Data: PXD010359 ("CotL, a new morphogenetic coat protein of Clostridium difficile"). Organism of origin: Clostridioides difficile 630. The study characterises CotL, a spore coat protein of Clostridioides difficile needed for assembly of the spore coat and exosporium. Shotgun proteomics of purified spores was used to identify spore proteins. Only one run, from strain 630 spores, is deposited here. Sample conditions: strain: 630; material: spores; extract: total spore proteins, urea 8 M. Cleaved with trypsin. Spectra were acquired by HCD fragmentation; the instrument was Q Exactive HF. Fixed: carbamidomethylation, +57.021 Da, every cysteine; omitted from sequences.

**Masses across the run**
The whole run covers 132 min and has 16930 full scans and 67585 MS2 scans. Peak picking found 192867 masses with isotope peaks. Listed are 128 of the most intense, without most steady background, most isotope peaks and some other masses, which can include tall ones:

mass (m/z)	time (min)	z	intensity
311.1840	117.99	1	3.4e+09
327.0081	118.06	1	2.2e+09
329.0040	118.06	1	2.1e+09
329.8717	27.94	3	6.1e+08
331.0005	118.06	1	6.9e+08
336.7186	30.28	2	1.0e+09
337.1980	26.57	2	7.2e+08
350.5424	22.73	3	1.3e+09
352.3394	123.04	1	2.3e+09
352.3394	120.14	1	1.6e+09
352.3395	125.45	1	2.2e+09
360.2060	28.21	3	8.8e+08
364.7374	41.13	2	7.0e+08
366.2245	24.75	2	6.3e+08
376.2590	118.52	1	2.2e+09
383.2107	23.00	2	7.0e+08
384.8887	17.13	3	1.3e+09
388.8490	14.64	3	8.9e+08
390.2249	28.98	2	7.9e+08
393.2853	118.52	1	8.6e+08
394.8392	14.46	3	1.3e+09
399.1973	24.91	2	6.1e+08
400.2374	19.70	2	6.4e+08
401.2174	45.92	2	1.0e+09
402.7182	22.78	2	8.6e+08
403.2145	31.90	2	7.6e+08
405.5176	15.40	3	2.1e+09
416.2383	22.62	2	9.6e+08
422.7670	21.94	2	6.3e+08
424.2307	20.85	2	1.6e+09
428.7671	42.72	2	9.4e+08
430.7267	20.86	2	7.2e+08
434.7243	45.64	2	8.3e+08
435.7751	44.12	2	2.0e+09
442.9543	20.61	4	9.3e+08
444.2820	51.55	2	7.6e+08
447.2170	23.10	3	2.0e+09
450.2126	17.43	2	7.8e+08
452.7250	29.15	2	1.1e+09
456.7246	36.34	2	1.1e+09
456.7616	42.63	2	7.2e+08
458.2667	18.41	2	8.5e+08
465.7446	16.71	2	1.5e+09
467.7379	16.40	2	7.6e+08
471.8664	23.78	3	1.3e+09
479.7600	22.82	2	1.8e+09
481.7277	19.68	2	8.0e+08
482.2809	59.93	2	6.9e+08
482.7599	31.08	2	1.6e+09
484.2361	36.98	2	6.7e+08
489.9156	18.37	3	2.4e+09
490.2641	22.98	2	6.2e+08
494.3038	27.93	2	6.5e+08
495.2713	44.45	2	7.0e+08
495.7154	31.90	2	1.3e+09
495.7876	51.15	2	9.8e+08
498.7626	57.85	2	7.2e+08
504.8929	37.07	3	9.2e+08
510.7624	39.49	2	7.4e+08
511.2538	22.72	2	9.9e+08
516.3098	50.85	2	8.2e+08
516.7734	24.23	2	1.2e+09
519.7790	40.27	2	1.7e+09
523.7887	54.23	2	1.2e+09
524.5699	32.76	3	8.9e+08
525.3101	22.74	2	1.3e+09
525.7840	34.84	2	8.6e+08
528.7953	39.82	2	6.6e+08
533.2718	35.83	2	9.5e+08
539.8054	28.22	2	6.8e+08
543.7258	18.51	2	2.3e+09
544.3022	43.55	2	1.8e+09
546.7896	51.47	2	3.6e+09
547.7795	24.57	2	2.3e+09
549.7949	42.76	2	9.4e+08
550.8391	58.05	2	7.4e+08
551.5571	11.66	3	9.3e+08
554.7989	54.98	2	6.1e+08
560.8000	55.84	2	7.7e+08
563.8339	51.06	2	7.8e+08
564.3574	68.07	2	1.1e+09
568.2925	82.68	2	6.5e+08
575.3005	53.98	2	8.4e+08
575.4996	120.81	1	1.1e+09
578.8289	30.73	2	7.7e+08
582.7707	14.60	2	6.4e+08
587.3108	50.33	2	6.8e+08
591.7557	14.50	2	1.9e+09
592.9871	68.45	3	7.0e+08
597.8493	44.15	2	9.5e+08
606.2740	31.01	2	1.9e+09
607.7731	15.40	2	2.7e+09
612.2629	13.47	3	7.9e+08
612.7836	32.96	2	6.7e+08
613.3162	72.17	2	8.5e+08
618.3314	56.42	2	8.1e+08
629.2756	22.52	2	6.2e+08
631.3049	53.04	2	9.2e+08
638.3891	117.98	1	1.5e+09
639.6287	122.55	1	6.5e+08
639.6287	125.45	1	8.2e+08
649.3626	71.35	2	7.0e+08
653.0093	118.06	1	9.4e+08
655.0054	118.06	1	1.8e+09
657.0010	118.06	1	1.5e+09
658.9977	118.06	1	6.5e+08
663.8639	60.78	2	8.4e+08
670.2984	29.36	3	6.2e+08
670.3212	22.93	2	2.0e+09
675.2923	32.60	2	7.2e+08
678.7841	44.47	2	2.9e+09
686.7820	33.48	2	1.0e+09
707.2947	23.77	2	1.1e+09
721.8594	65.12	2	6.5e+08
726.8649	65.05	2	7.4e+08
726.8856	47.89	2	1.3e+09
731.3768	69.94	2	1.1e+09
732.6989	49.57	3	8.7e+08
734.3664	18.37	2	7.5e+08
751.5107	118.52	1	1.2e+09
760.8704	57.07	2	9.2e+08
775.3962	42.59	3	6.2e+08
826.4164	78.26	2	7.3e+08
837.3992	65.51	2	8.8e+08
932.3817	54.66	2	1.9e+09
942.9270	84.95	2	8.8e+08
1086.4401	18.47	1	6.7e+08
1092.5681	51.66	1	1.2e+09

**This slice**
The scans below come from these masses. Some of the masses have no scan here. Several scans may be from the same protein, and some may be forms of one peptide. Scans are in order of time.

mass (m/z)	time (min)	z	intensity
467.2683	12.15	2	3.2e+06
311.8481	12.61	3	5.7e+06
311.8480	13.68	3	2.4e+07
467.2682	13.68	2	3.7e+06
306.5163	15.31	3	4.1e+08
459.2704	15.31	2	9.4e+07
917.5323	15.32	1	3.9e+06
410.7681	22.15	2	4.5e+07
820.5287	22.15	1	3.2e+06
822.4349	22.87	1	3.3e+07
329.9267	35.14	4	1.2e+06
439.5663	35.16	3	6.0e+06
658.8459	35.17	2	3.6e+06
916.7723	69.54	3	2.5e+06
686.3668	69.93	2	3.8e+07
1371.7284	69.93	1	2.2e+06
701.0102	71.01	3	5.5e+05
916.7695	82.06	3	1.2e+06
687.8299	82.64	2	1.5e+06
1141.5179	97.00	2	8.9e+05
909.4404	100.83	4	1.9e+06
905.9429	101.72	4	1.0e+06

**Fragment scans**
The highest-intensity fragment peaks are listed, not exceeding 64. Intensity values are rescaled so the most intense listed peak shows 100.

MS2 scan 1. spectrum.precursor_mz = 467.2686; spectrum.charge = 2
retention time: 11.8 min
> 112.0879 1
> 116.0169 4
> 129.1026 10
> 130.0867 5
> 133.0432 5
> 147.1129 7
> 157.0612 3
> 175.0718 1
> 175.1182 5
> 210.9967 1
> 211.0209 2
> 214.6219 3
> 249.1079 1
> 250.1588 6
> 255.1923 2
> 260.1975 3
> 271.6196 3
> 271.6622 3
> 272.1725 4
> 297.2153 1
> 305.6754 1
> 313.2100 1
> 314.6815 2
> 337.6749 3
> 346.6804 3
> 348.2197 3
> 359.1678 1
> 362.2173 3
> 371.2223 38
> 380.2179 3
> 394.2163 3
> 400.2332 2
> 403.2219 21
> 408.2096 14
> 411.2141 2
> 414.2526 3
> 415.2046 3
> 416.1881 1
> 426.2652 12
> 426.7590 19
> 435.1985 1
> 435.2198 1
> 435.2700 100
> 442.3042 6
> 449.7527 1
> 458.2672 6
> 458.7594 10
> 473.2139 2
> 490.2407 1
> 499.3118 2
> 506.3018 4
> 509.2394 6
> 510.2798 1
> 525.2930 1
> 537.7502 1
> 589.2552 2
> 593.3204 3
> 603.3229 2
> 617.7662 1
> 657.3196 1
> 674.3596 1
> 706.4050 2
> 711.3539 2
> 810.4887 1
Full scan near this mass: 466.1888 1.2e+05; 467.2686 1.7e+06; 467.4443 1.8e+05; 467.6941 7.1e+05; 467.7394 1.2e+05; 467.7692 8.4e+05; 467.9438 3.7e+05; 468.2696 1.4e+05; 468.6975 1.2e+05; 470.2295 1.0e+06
Shortlist: {"RRDVM[Oxidation]LK": 0.90}
From: Aminotransferase (CD630_36640, Q181R8)
Peak assignments: {"Imm-R-NH3": 112.0879, "y1-H2O": 129.1026, "y1-NH3": 130.0867, "y1": 147.1129, "y2": 260.1975, "b2": 313.2100, "b5++": 337.6749, "y6-H2O++": 380.2179, "b6++": 394.2163, "b3-NH3": 411.2141, "parent-CH4SO++": 435.2700, "y4-CH4SO": 442.3042, "parent-H2O++": 458.2672, "parent-NH3++": 458.7594, "y4": 506.3018, "b4-NH3": 510.2798, "y5-H2O": 603.3229, "b5-NH3": 657.3196}

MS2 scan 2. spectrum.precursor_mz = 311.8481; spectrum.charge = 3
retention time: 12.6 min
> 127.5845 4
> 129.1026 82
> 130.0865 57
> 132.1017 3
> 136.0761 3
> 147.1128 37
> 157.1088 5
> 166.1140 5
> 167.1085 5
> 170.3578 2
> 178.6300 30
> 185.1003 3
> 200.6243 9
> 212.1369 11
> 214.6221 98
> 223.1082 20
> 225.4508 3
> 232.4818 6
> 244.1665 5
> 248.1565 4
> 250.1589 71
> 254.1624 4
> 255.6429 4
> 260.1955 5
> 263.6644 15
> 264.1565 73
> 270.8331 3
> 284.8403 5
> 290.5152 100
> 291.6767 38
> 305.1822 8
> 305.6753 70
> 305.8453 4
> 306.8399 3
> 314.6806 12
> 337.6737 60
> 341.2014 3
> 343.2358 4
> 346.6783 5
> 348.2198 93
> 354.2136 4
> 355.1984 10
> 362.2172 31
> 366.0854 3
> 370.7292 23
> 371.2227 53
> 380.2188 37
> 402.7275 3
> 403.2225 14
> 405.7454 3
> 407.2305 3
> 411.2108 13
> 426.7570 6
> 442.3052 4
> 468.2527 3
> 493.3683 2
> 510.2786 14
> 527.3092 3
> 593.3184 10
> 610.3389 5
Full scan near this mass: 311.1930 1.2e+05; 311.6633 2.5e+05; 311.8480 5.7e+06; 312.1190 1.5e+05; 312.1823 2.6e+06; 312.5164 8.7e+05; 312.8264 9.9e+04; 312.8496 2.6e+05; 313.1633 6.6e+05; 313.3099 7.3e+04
Same neutral mass as scan 1, in a different charge state. Recurring here: scan 1's b5++, y1 and y2.
Shortlist: {"RRDVM[Oxidation]LK": 0.99}
From: Aminotransferase (CD630_36640, Q181R8)
Peak assignments: {"y1-H2O": 129.1026, "y1-NH3": 130.0865, "y1": 147.1128, "b2++": 157.1088, "b3++": 214.6221, "b4-NH3++": 255.6429, "y2": 260.1955, "b4++": 264.1565, "parent-CH4SO+++": 290.5152, "parent-H2O+++": 305.8453, "b5++": 337.6737, "y3-CH4SO": 343.2358, "y3": 407.2305, "b3-NH3": 411.2108, "y4-CH4SO": 442.3052, "b4-NH3": 510.2786, "b4": 527.3092, "b5-CH4SO": 610.3389}

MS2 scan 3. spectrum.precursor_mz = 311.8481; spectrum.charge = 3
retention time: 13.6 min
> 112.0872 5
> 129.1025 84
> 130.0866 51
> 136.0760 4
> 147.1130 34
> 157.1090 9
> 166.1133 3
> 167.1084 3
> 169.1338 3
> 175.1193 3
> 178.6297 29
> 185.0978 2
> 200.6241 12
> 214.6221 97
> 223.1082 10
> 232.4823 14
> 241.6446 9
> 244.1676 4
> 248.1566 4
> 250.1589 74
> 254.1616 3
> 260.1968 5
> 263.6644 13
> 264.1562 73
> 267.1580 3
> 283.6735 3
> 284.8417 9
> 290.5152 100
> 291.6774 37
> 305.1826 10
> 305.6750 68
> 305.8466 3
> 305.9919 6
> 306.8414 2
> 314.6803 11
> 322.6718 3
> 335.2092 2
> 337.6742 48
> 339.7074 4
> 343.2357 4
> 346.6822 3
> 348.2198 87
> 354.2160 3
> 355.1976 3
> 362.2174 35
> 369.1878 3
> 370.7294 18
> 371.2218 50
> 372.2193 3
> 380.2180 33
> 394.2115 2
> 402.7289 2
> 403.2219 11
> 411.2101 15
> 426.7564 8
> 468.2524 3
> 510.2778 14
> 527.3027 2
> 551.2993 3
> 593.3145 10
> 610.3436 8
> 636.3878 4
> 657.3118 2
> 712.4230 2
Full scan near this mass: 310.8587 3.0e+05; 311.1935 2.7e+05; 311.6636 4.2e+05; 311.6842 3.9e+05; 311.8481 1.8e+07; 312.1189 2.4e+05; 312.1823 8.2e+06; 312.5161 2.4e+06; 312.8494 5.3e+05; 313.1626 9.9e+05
The same precursor as scan 2. Recurring here: scan 2's b2++, b3++, b4, b4++, b5++, y1 and y2.
Shortlist: {"RRDVM[Oxidation]LK": 0.99}
From: Aminotransferase (CD630_36640, Q181R8)
Peak assignments: {"Imm-R-NH3": 112.0872, "y1-H2O": 129.1025, "y1-NH3": 130.0866, "y1": 147.1130, "b2++": 157.1090, "b3++": 214.6221, "y2": 260.1968, "b4++": 264.1562, "parent-CH4SO+++": 290.5152, "parent-H2O+++": 305.8466, "b5++": 337.6742, "y3-CH4SO": 343.2357, "b6++": 394.2115, "b3-NH3": 411.2101, "b4-NH3": 510.2778, "b4": 527.3027, "b5-CH4SO": 610.3436, "b5-NH3": 657.3118}

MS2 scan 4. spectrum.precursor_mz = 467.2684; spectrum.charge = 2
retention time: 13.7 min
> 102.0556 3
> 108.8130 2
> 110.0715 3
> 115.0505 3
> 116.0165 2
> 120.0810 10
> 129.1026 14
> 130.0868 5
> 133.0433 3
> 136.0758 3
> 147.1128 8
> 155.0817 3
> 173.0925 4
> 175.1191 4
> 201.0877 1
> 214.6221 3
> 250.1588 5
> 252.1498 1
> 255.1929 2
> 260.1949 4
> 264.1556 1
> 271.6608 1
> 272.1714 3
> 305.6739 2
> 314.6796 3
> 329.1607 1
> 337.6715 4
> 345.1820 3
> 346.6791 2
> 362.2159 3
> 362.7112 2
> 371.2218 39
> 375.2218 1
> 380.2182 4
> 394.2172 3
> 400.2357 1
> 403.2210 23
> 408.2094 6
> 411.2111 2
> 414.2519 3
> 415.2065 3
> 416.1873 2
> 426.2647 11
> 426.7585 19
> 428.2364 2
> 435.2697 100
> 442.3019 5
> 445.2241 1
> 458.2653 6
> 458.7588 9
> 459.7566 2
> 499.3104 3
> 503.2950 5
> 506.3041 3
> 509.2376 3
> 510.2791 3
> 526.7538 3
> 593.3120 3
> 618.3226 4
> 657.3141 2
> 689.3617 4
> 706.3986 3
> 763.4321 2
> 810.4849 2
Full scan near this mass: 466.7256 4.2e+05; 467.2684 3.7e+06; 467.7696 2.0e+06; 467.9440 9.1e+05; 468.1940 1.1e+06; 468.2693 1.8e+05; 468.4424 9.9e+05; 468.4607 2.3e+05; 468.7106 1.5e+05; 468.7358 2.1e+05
Same neutral mass as scan 2, at another charge. Shared peaks include scan 2's b4++, b5++, y1 and y2.
Shortlist: {"RRDVM[Oxidation]LK": 0.90}
From: Aminotransferase (CD630_36640, Q181R8)
Peak assignments: {"y1-H2O": 129.1026, "y1-NH3": 130.0868, "y1": 147.1128, "y2": 260.1949, "b4++": 264.1556, "b5-NH3++": 329.1607, "b5++": 337.6715, "y6-H2O++": 380.2182, "b6++": 394.2172, "a3": 400.2357, "b3-NH3": 411.2111, "b3": 428.2364, "parent-CH4SO++": 435.2697, "y4-CH4SO": 442.3019, "parent-H2O++": 458.2653, "parent-NH3++": 458.7588, "y4": 506.3041, "b4-NH3": 510.2791, "b5-NH3": 657.3141}

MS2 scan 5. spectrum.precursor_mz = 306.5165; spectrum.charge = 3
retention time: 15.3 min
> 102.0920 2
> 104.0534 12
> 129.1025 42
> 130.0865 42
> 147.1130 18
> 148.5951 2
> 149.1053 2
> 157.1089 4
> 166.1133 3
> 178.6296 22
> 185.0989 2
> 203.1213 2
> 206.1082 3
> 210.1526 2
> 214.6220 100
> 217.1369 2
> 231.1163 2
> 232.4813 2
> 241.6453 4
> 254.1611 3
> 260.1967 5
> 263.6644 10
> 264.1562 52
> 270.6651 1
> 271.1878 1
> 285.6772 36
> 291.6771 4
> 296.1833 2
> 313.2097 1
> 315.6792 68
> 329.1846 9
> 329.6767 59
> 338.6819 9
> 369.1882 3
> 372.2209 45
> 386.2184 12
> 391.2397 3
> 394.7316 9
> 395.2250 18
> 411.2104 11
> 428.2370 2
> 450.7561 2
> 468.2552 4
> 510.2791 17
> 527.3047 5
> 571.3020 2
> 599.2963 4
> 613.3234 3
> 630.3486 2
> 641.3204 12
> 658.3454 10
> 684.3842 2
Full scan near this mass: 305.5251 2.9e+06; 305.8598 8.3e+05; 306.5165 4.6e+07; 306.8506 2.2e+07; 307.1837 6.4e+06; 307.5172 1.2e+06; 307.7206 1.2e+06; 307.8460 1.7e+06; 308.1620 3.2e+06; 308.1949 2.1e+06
Against scan 4, the neutral mass is about 15.99 Da lighter. The peaks in common include scan 4's b3, b4++, y1 and y2. Shifted by that mass, divided by the ion's charge: scan 4's b5++ to 329.6767, b6++ to 386.2184.
Shortlist: {"RRDVMLK": 0.99}
From: Aminotransferase (CD630_36640, Q181R8)
Peak assignments: {"Imm-M": 104.0534, "y1-H2O": 129.1025, "y1-NH3": 130.0865, "y1": 147.1130, "b2-NH3++": 148.5951, "b2++": 157.1089, "VM-CO internal": 203.1213, "b3-NH3++": 206.1082, "b3++": 214.6220, "VM internal": 231.1163, "y2": 260.1967, "b4++": 264.1562, "b2-NH3": 296.1833, "b2": 313.2097, "b5++": 329.6767, "b6++": 386.2184, "y3": 391.2397, "b3-NH3": 411.2104, "b3": 428.2370, "b4-NH3": 510.2791, "b4": 527.3047, "a5": 630.3486, "b5-NH3": 641.3204, "b5": 658.3454}

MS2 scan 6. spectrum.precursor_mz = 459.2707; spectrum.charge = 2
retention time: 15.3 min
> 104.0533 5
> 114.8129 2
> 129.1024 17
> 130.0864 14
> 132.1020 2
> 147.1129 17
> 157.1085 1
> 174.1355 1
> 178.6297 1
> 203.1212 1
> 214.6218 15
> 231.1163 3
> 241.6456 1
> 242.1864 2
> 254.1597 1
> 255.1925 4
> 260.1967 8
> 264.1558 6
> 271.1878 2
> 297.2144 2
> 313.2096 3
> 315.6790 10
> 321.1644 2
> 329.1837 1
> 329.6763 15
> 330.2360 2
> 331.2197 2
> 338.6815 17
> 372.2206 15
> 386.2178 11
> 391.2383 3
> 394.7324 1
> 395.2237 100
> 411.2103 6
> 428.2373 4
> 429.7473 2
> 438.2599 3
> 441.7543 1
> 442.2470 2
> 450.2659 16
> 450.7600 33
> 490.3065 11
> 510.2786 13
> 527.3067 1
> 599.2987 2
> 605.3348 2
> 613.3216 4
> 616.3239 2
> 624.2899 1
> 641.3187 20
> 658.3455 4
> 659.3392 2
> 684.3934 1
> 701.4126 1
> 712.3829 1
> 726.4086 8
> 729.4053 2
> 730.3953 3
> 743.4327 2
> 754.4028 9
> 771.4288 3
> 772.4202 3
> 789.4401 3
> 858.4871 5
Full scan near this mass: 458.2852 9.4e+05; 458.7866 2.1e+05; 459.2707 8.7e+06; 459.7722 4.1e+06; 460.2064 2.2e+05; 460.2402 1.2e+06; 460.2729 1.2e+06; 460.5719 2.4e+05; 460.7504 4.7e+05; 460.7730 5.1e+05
Same neutral mass as scan 5, in a different charge state and at about the same time. The peaks in common include scan 5's b4, b4++, b5, b5++, b6++, y1, y2 and y3.
Shortlist: {"RRDVMLK": 0.99}
From: Aminotransferase (CD630_36640, Q181R8)
Peak assignments: {"Imm-M": 104.0533, "y1-H2O": 129.1024, "y1-NH3": 130.0864, "y1": 147.1129, "VM-CO internal": 203.1212, "VM internal": 231.1163, "y2-H2O": 242.1864, "y2": 260.1967, "b4++": 264.1558, "b2": 313.2096, "b5-NH3++": 321.1644, "b5++": 329.6763, "b6++": 386.2178, "y3": 391.2383, "b3-NH3": 411.2103, "b3": 428.2373, "parent-H2O++": 450.2659, "parent-NH3++": 450.7600, "y4": 490.3065, "b4-NH3": 510.2786, "b4": 527.3067, "y5": 605.3348, "b5-NH3": 641.3187, "b5": 658.3455, "a6": 743.4327, "b6-NH3": 754.4028, "b6": 771.4288}

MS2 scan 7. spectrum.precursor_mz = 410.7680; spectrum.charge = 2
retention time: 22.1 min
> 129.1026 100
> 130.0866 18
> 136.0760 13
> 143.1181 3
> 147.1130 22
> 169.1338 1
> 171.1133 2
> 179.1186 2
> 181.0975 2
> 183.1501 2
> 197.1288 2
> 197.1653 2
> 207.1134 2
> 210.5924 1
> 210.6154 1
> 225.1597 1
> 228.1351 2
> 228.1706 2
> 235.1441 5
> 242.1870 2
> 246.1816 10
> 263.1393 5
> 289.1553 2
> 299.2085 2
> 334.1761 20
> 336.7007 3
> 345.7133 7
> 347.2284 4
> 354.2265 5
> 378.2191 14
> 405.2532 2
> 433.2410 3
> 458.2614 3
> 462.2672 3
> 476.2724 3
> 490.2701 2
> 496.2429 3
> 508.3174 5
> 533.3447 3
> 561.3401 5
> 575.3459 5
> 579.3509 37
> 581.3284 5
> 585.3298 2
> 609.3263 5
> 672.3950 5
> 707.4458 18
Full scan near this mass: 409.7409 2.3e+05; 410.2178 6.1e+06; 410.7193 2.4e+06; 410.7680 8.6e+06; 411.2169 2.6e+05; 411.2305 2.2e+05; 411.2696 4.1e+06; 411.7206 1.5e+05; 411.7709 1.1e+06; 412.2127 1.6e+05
Shortlist: {"IKAVYVK": 0.99}
From: Aminotransferase (CD630_36640, Q181R8)
Peak assignments: {"y1-H2O": 129.1026, "y1-NH3": 130.0866, "Imm-Y": 136.0760, "y1": 147.1130, "b2-NH3": 225.1597, "y2-H2O": 228.1706, "b2": 242.1870, "y2": 246.1816, "KAV internal": 299.2085, "AVY internal": 334.1761, "y6-NH3++": 345.7133, "y6++": 354.2265, "y4": 508.3174, "y5": 579.3509, "y6": 707.4458}

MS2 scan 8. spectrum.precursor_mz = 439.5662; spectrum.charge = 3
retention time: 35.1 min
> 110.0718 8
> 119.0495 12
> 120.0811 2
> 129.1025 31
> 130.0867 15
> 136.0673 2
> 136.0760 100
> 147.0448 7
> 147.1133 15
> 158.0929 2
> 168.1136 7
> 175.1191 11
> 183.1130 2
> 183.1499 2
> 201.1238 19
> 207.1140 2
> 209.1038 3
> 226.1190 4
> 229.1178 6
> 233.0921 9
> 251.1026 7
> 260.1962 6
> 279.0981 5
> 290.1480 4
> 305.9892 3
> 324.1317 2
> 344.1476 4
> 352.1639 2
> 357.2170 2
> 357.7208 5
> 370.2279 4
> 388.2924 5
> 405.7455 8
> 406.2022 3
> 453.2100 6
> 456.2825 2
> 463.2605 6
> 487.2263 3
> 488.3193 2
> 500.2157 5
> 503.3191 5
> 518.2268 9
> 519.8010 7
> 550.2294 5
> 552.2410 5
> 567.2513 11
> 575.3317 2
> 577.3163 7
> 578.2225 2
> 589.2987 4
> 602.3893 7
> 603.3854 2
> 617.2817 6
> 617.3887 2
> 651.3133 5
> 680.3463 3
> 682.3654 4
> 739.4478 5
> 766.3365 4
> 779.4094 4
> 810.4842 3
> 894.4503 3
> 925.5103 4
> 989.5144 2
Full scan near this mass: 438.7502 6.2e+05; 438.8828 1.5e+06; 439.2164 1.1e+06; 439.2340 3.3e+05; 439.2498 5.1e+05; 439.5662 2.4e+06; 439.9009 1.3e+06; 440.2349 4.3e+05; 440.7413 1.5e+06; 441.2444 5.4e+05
Shortlist: {"YDLDAHVDKIK": 0.99}
From: Aminotransferase (CD630_36640, Q181R8)
Peak assignments: {"Imm-H": 110.0718, "y1-H2O": 129.1025, "y1-NH3": 130.0867, "Imm-Y": 136.0760, "y1": 147.1133, "DL-CO internal": 201.1238, "AH internal": 209.1038, "DL internal": 229.1178, "a2": 251.1026, "y2": 260.1962, "b2": 279.0981, "DAH internal": 324.1317, "DLD internal": 344.1476, "HVD internal": 352.1639, "DKI internal": 357.2170, "y6++": 370.2279, "y3": 388.2924, "y7++": 405.7455, "VDKI internal": 456.2825, "y8++": 463.2605, "y4": 503.3191, "y9++": 519.8010, "y10++": 577.3163, "y5": 602.3893, "y6": 739.4478, "y7": 810.4842, "y8": 925.5103}

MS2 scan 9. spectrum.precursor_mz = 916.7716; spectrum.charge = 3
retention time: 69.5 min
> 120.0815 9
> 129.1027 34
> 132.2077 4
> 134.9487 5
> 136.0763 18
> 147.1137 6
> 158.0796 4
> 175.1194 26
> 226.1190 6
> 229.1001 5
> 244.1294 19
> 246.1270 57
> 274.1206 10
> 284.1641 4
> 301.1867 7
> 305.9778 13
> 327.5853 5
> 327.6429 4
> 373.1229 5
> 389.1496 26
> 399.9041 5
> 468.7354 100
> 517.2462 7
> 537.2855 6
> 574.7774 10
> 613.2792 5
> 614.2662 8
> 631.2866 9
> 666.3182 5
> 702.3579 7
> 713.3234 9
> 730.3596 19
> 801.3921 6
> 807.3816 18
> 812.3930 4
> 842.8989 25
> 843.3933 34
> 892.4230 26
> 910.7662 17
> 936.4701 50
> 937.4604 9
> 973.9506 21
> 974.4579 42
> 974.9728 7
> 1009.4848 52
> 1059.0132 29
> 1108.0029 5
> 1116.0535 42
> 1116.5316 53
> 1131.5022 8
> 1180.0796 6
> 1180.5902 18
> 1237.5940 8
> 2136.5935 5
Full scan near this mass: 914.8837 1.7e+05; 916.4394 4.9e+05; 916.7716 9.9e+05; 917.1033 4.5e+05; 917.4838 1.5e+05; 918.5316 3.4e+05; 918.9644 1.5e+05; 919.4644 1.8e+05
Shortlist: {"CLDKNVAYVAGGGFFPN[Deamidated]GGRENTFR at M+1": 0.90}
From: Aminotransferase (CD630_36640, Q181R8)
Peak assignments: {"Imm-F": 120.0815, "Imm-Y": 136.0763, "y1": 175.1194, "DK internal": 244.1294, "a2": 246.1270, "b2": 274.1206, "b3": 389.1496, "y8++": 468.7354, "b4": 517.2462, "y4": 537.2855, "y10++": 574.7774, "b5-H2O": 613.2792, "b5-NH3": 614.2662, "b5": 631.2866, "y5": 666.3182, "a6": 702.3579, "b6-NH3": 713.3234, "b6": 730.3596, "b7": 801.3921, "y15++": 807.3816, "y16++": 842.8989, "y16++ isotope": 843.3933, "y17++": 892.4230, "parent-NH3+++": 910.7662, "y8": 936.4701, "y18++": 973.9506, "y18++ isotope": 974.4579, "y19++": 1009.4848, "y20++": 1059.0132, "y21++": 1116.0535, "b10-H2O": 1116.5316, "y10-NH3": 1131.5022, "y22++": 1180.0796, "y22++ isotope": 1180.5902, "y23++": 1237.5940}

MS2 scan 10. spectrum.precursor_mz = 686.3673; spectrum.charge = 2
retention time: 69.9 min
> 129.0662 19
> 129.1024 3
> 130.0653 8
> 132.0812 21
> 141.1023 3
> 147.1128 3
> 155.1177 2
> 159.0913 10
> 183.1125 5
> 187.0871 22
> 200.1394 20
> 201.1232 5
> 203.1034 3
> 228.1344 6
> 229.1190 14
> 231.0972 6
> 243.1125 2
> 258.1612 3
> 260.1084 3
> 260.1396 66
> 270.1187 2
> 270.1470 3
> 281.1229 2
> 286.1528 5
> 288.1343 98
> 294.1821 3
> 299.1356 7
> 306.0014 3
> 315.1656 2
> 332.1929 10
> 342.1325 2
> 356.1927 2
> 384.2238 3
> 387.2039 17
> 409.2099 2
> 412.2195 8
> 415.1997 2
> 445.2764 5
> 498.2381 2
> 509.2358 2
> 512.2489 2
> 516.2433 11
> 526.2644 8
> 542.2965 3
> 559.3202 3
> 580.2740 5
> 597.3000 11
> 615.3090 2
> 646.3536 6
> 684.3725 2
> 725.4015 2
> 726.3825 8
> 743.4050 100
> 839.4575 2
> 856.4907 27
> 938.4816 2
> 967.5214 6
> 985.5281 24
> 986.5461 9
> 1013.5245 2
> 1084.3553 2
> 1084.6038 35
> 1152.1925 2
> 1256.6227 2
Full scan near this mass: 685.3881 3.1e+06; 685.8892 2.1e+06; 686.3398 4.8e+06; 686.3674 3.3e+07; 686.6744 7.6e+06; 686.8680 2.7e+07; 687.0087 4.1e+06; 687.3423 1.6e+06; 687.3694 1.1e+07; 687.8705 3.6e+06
Shortlist: {"TWVELPSNLNAK": 0.99}
From: Aminotransferase (CD630_36640, Q181R8)
Peak assignments: {"y1-H2O": 129.1024, "y1": 147.1128, "Imm-W": 159.0913, "y2-H2O": 200.1394, "y2-NH3": 201.1232, "NL internal": 228.1344, "VE internal": 229.1190, "WV-CO internal": 258.1612, "a2": 260.1396, "PSN-H2O internal": 281.1229, "WV internal": 286.1528, "b2": 288.1343, "PSN internal": 299.1356, "y3-NH3": 315.1656, "y3": 332.1929, "b3": 387.2039, "LPSN internal": 412.2195, "WVE internal": 415.1997, "y4": 445.2764, "b4-H2O": 498.2381, "b4": 516.2433, "PSNLN internal": 526.2644, "y5-NH3": 542.2965, "y5": 559.3202, "PSNLNA internal": 597.3000, "y6": 646.3536, "y7-H2O": 725.4015, "b6": 726.3825, "y7": 743.4050, "y8-NH3": 839.4575, "y8": 856.4907, "y9-H2O": 967.5214, "y9": 985.5281, "y10": 1084.6038}

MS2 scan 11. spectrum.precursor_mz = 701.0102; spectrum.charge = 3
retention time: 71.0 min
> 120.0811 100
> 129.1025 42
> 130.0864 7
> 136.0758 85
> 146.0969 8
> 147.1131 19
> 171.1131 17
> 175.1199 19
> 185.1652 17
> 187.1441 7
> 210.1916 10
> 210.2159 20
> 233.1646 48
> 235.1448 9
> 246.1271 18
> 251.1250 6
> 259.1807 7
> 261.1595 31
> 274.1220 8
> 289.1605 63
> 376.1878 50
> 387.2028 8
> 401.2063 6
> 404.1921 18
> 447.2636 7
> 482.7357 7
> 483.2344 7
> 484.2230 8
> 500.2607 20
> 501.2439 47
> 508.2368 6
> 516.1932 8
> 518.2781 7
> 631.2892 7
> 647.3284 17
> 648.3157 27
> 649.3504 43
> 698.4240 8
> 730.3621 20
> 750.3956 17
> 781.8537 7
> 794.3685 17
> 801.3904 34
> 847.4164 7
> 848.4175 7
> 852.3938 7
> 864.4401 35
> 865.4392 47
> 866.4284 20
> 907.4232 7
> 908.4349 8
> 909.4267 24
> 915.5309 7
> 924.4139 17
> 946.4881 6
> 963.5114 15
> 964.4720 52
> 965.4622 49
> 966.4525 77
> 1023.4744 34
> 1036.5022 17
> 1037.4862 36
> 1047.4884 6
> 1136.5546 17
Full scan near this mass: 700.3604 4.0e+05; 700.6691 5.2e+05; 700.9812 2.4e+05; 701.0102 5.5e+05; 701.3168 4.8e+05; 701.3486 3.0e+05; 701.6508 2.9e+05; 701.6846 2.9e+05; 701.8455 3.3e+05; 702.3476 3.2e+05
Shortlist: {"CLDKNVAYVAGGGFFPN[Deamidated]GGR at M+1": 0.90}
From: Aminotransferase (CD630_36640, Q181R8)
Peak assignments: {"Imm-F": 120.0811, "Imm-Y": 136.0758, "VA internal": 171.1131, "y1": 175.1199, "a2": 246.1271, "y5++": 251.1250, "b2": 274.1220, "y3": 289.1605, "b7++": 401.2063, "y4": 404.1921, "b8++": 482.7357, "b8++ isotope": 483.2344, "y5-NH3": 484.2230, "y5": 501.2439, "b5": 631.2892, "y19+++": 647.3284, "y6": 648.3157, "b6": 730.3621, "b7": 801.3904, "y8": 852.3938, "y9": 909.4267, "b8": 964.4720, "y10": 966.4525, "y11": 1037.4862, "y12": 1136.5546}

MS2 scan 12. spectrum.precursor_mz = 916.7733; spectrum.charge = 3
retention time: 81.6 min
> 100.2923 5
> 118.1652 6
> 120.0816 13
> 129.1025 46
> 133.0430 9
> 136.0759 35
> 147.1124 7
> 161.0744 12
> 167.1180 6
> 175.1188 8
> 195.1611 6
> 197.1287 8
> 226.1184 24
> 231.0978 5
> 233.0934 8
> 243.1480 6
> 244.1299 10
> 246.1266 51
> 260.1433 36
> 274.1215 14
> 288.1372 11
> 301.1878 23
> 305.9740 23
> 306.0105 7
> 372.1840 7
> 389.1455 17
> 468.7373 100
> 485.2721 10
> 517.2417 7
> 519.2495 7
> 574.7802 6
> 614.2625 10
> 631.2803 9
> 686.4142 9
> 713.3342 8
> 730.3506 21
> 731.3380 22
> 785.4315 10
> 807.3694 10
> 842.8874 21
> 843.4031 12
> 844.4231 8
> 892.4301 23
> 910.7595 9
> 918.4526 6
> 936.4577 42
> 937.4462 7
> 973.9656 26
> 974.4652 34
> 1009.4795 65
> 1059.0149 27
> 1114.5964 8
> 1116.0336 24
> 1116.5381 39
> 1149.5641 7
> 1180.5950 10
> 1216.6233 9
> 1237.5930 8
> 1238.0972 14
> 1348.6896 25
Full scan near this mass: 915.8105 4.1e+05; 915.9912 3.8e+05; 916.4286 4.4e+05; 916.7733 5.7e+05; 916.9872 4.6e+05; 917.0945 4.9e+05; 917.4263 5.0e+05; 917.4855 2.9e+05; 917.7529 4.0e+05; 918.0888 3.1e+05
Shortlist: {"CLDKNVAYVAGGGFFPN[Deamidated]GGRENTFR at M+1": 0.80, "none of these": 0.20}
From: Aminotransferase (CD630_36640, Q181R8), if the peptide is right
Peak assignments: {"Imm-F": 120.0816, "a1": 133.0430, "Imm-Y": 136.0759, "y1": 175.1188, "DK internal": 244.1299, "a2": 246.1266, "b2": 274.1215, "b3": 389.1455, "y8++": 468.7373, "b4": 517.2417, "y10++": 574.7802, "b5-NH3": 614.2625, "b5": 631.2803, "b6-NH3": 713.3342, "b6": 730.3506, "y15++": 807.3694, "y16++": 842.8874, "y17++": 892.4301, "parent-NH3+++": 910.7595, "y8-H2O": 918.4526, "y8": 936.4577, "y18++": 973.9656, "y18++ isotope": 974.4652, "y19++": 1009.4795, "y20++": 1059.0149, "y21++": 1116.0336, "b10-H2O": 1116.5381, "y23++": 1237.5930, "y23++ isotope": 1238.0972}

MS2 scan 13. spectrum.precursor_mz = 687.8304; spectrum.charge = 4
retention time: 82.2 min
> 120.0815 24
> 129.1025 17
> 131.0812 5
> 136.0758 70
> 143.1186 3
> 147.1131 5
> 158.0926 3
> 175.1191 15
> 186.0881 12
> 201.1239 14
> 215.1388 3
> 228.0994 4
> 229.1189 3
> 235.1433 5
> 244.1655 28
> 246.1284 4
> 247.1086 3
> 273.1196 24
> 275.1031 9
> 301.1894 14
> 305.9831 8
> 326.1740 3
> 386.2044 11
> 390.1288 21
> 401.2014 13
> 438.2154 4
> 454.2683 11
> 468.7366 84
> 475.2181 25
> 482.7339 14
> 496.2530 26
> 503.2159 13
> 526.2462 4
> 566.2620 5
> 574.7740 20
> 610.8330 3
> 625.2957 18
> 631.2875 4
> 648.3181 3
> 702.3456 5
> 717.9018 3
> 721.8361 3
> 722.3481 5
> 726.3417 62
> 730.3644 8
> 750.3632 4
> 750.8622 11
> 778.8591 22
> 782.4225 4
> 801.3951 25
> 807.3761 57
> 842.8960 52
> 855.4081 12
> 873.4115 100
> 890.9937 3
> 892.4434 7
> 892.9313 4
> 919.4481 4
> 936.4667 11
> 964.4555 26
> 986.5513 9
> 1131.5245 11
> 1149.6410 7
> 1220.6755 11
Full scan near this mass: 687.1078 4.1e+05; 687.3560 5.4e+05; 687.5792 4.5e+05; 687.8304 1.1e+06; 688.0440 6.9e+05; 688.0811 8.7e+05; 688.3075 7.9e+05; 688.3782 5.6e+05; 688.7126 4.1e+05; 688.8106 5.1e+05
Shortlist: {"CLDKNVAYVAGGGFFPN[Deamidated]GGRENTFR at M+1": 0.75, "none of these": 0.25}
From: Aminotransferase (CD630_36640, Q181R8), if the peptide is right
Peak assignments: {"Imm-F": 120.0815, "Imm-Y": 136.0758, "y1-NH3": 158.0926, "y1": 175.1191, "AGG internal": 186.0881, "LD-CO internal": 201.1239, "LD internal": 229.1189, "a2": 246.1284, "b7++": 401.2014, "y8++": 468.7366, "b8++": 482.7339, "y9++": 526.2462, "y10-NH3++": 566.2620, "y10++": 574.7740, "b5": 631.2875, "y11++": 648.3181, "y12++": 721.8361, "b6": 730.3644, "y13++": 750.3632, "y13++ isotope": 750.8622, "y14++": 778.8591, "b7": 801.3951, "y15++": 807.3761, "y16++": 842.8960, "y17++": 892.4434, "y8-NH3": 919.4481, "y8": 936.4667, "b8": 964.4555, "y10-NH3": 1131.5245}

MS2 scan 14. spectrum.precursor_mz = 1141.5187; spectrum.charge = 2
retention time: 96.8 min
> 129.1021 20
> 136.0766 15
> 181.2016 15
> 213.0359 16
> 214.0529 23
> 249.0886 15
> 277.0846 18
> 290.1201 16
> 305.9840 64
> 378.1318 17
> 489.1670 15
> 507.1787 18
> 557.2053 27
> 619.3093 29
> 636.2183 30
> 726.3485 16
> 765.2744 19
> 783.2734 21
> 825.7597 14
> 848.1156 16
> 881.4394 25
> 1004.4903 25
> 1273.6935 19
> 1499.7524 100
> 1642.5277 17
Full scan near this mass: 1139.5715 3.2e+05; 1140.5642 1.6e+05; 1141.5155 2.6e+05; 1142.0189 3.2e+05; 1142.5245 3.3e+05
Shortlist: {"TM[Oxidation]EEEFPEGLVFTHPEGGLF": 0.90}
From: Aminotransferase (CD630_36640, Q181R8)
Peak assignments: {"b2": 249.0886, "M[Oxidation]E internal": 277.0846, "b3": 378.1318, "b4-H2O": 489.1670, "b4": 507.1787, "y6": 619.3093, "b5": 636.2183, "b6-H2O": 765.2744, "b6": 783.2734, "y9": 1004.4903, "y14": 1499.7524}

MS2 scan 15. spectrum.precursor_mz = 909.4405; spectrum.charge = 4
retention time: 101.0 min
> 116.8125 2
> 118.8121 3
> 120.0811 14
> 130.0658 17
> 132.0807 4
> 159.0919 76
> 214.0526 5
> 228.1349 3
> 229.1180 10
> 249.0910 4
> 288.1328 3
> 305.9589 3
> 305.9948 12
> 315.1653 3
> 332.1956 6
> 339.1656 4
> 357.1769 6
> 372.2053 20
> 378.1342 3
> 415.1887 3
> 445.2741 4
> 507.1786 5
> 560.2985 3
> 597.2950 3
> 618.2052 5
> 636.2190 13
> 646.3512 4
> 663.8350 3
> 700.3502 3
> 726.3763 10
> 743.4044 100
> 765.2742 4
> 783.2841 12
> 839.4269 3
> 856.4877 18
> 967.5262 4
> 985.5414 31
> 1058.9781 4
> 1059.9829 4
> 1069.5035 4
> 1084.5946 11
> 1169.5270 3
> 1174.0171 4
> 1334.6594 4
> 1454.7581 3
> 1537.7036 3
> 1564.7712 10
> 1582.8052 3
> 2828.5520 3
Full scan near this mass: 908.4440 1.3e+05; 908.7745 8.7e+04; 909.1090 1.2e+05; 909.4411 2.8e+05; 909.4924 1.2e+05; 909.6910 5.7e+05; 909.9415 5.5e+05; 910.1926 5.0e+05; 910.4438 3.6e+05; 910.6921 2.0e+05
Against scan 14, this peptide measures about 1352.71 Da heavier. Shared peaks include scan 14's b2, b3, b4, b5 and b6.
Shortlist: {"TM[Oxidation]EEEFPEGLVFTHPEGGLFTWVELPSNLNAK": 0.90}
From: Aminotransferase (CD630_36640, Q181R8)
Peak assignments: {"Imm-F": 120.0811, "Imm-W": 159.0919, "NL internal": 228.1349, "VE internal": 229.1180, "b2": 249.0910, "TW internal": 288.1328, "y3-NH3": 315.1653, "y3": 332.1956, "EGGL internal": 357.1769, "y7++": 372.2053, "b3": 378.1342, "y4": 445.2741, "b4": 507.1786, "PSNLNA internal": 597.2950, "b5-H2O": 618.2052, "b5": 636.2190, "y6": 646.3512, "y7-NH3": 726.3763, "y7": 743.4044, "b6-H2O": 765.2742, "b6": 783.2841, "y8": 856.4877, "y9-H2O": 967.5262, "y9": 985.5414, "b19++": 1058.9781, "y10": 1084.5946, "b21-H2O++": 1174.0171, "y28++": 1564.7712}

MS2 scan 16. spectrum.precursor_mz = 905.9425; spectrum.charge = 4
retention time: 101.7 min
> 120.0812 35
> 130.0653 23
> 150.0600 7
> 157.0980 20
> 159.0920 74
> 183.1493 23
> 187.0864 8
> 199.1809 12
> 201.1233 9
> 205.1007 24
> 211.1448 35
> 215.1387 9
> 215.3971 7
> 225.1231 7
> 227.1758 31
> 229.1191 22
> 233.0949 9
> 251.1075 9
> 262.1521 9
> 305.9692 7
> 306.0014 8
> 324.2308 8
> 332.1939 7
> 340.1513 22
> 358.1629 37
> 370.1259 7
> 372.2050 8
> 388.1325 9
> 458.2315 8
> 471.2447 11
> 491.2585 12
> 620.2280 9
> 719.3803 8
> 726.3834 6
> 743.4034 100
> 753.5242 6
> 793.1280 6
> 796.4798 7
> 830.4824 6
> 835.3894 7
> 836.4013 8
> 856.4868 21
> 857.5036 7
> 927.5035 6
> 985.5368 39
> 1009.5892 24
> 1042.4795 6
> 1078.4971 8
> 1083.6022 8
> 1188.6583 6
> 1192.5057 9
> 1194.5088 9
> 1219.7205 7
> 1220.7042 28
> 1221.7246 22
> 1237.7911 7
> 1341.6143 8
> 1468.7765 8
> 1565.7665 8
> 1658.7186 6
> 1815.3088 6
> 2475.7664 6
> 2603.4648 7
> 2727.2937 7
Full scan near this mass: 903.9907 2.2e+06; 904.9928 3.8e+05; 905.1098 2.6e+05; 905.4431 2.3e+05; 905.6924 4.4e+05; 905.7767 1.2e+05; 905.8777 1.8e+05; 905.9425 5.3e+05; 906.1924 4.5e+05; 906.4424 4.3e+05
Shortlist: {"TMEEEFPEGLVFTHPEGGLFTWVELPSNLNAK at M+2": 0.60, "none of these": 0.40}
From: Aminotransferase (CD630_36640, Q181R8), if the peptide is right
Peak assignments: {"Imm-F": 120.0812, "Imm-W": 159.0920, "y2-NH3": 201.1233, "a2": 205.1007, "b2": 233.0949, "y3": 332.1939, "EEE-H2O internal": 370.1259, "y7++": 372.2050, "EEE internal": 388.1325, "b5": 620.2280, "y7-NH3": 726.3834, "y7": 743.4034, "y8": 856.4868, "y9": 985.5368}

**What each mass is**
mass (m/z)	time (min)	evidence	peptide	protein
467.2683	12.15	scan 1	RRDVM[Oxidation]LK	Aminotransferase (Q181R8)
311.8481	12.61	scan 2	RRDVM[Oxidation]LK	Aminotransferase (Q181R8)
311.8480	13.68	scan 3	RRDVM[Oxidation]LK	Aminotransferase (Q181R8)
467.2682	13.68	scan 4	RRDVM[Oxidation]LK	Aminotransferase (Q181R8)
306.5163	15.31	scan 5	RRDVMLK	Aminotransferase (Q181R8)
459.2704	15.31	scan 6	RRDVMLK	Aminotransferase (Q181R8)
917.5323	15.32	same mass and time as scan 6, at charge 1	RRDVMLK	Aminotransferase (Q181R8)
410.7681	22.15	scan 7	IKAVYVK	Aminotransferase (Q181R8)
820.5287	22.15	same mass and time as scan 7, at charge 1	IKAVYVK	Aminotransferase (Q181R8)
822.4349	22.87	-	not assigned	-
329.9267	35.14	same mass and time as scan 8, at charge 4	YDLDAHVDKIK	Aminotransferase (Q181R8)
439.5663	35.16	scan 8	YDLDAHVDKIK	Aminotransferase (Q181R8)
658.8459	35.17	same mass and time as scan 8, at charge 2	YDLDAHVDKIK	Aminotransferase (Q181R8)
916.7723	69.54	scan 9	CLDKNVAYVAGGGFFPN[Deamidated]GGRENTFR at M+1	Aminotransferase (Q181R8)
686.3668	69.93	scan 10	TWVELPSNLNAK	Aminotransferase (Q181R8)
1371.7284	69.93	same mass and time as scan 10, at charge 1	TWVELPSNLNAK	Aminotransferase (Q181R8)
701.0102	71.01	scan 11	CLDKNVAYVAGGGFFPN[Deamidated]GGR at M+1	Aminotransferase (Q181R8)
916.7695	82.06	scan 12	CLDKNVAYVAGGGFFPN[Deamidated]GGRENTFR at M+1 (uncertain)	Aminotransferase (Q181R8), if the peptide is right
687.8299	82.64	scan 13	CLDKNVAYVAGGGFFPN[Deamidated]GGRENTFR at M+1 (uncertain)	Aminotransferase (Q181R8), if the peptide is right
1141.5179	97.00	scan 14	TM[Oxidation]EEEFPEGLVFTHPEGGLF	Aminotransferase (Q181R8)
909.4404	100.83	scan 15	TM[Oxidation]EEEFPEGLVFTHPEGGLFTWVELPSNLNAK	Aminotransferase (Q181R8)
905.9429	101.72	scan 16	TMEEEFPEGLVFTHPEGGLFTWVELPSNLNAK at M+2 (uncertain)	Aminotransferase (Q181R8), if the peptide is right

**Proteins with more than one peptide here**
- Scans 1, 2, 3, 4, 5, 6, 7, 8, 9, 10, 11, 14 and 15: 8 peptides of Aminotransferase (CD630_36640, Q181R8). These scans cover residues 284-338 and 344-368 of its 398 residues. Scans 12, 13 and 16 may belong here too.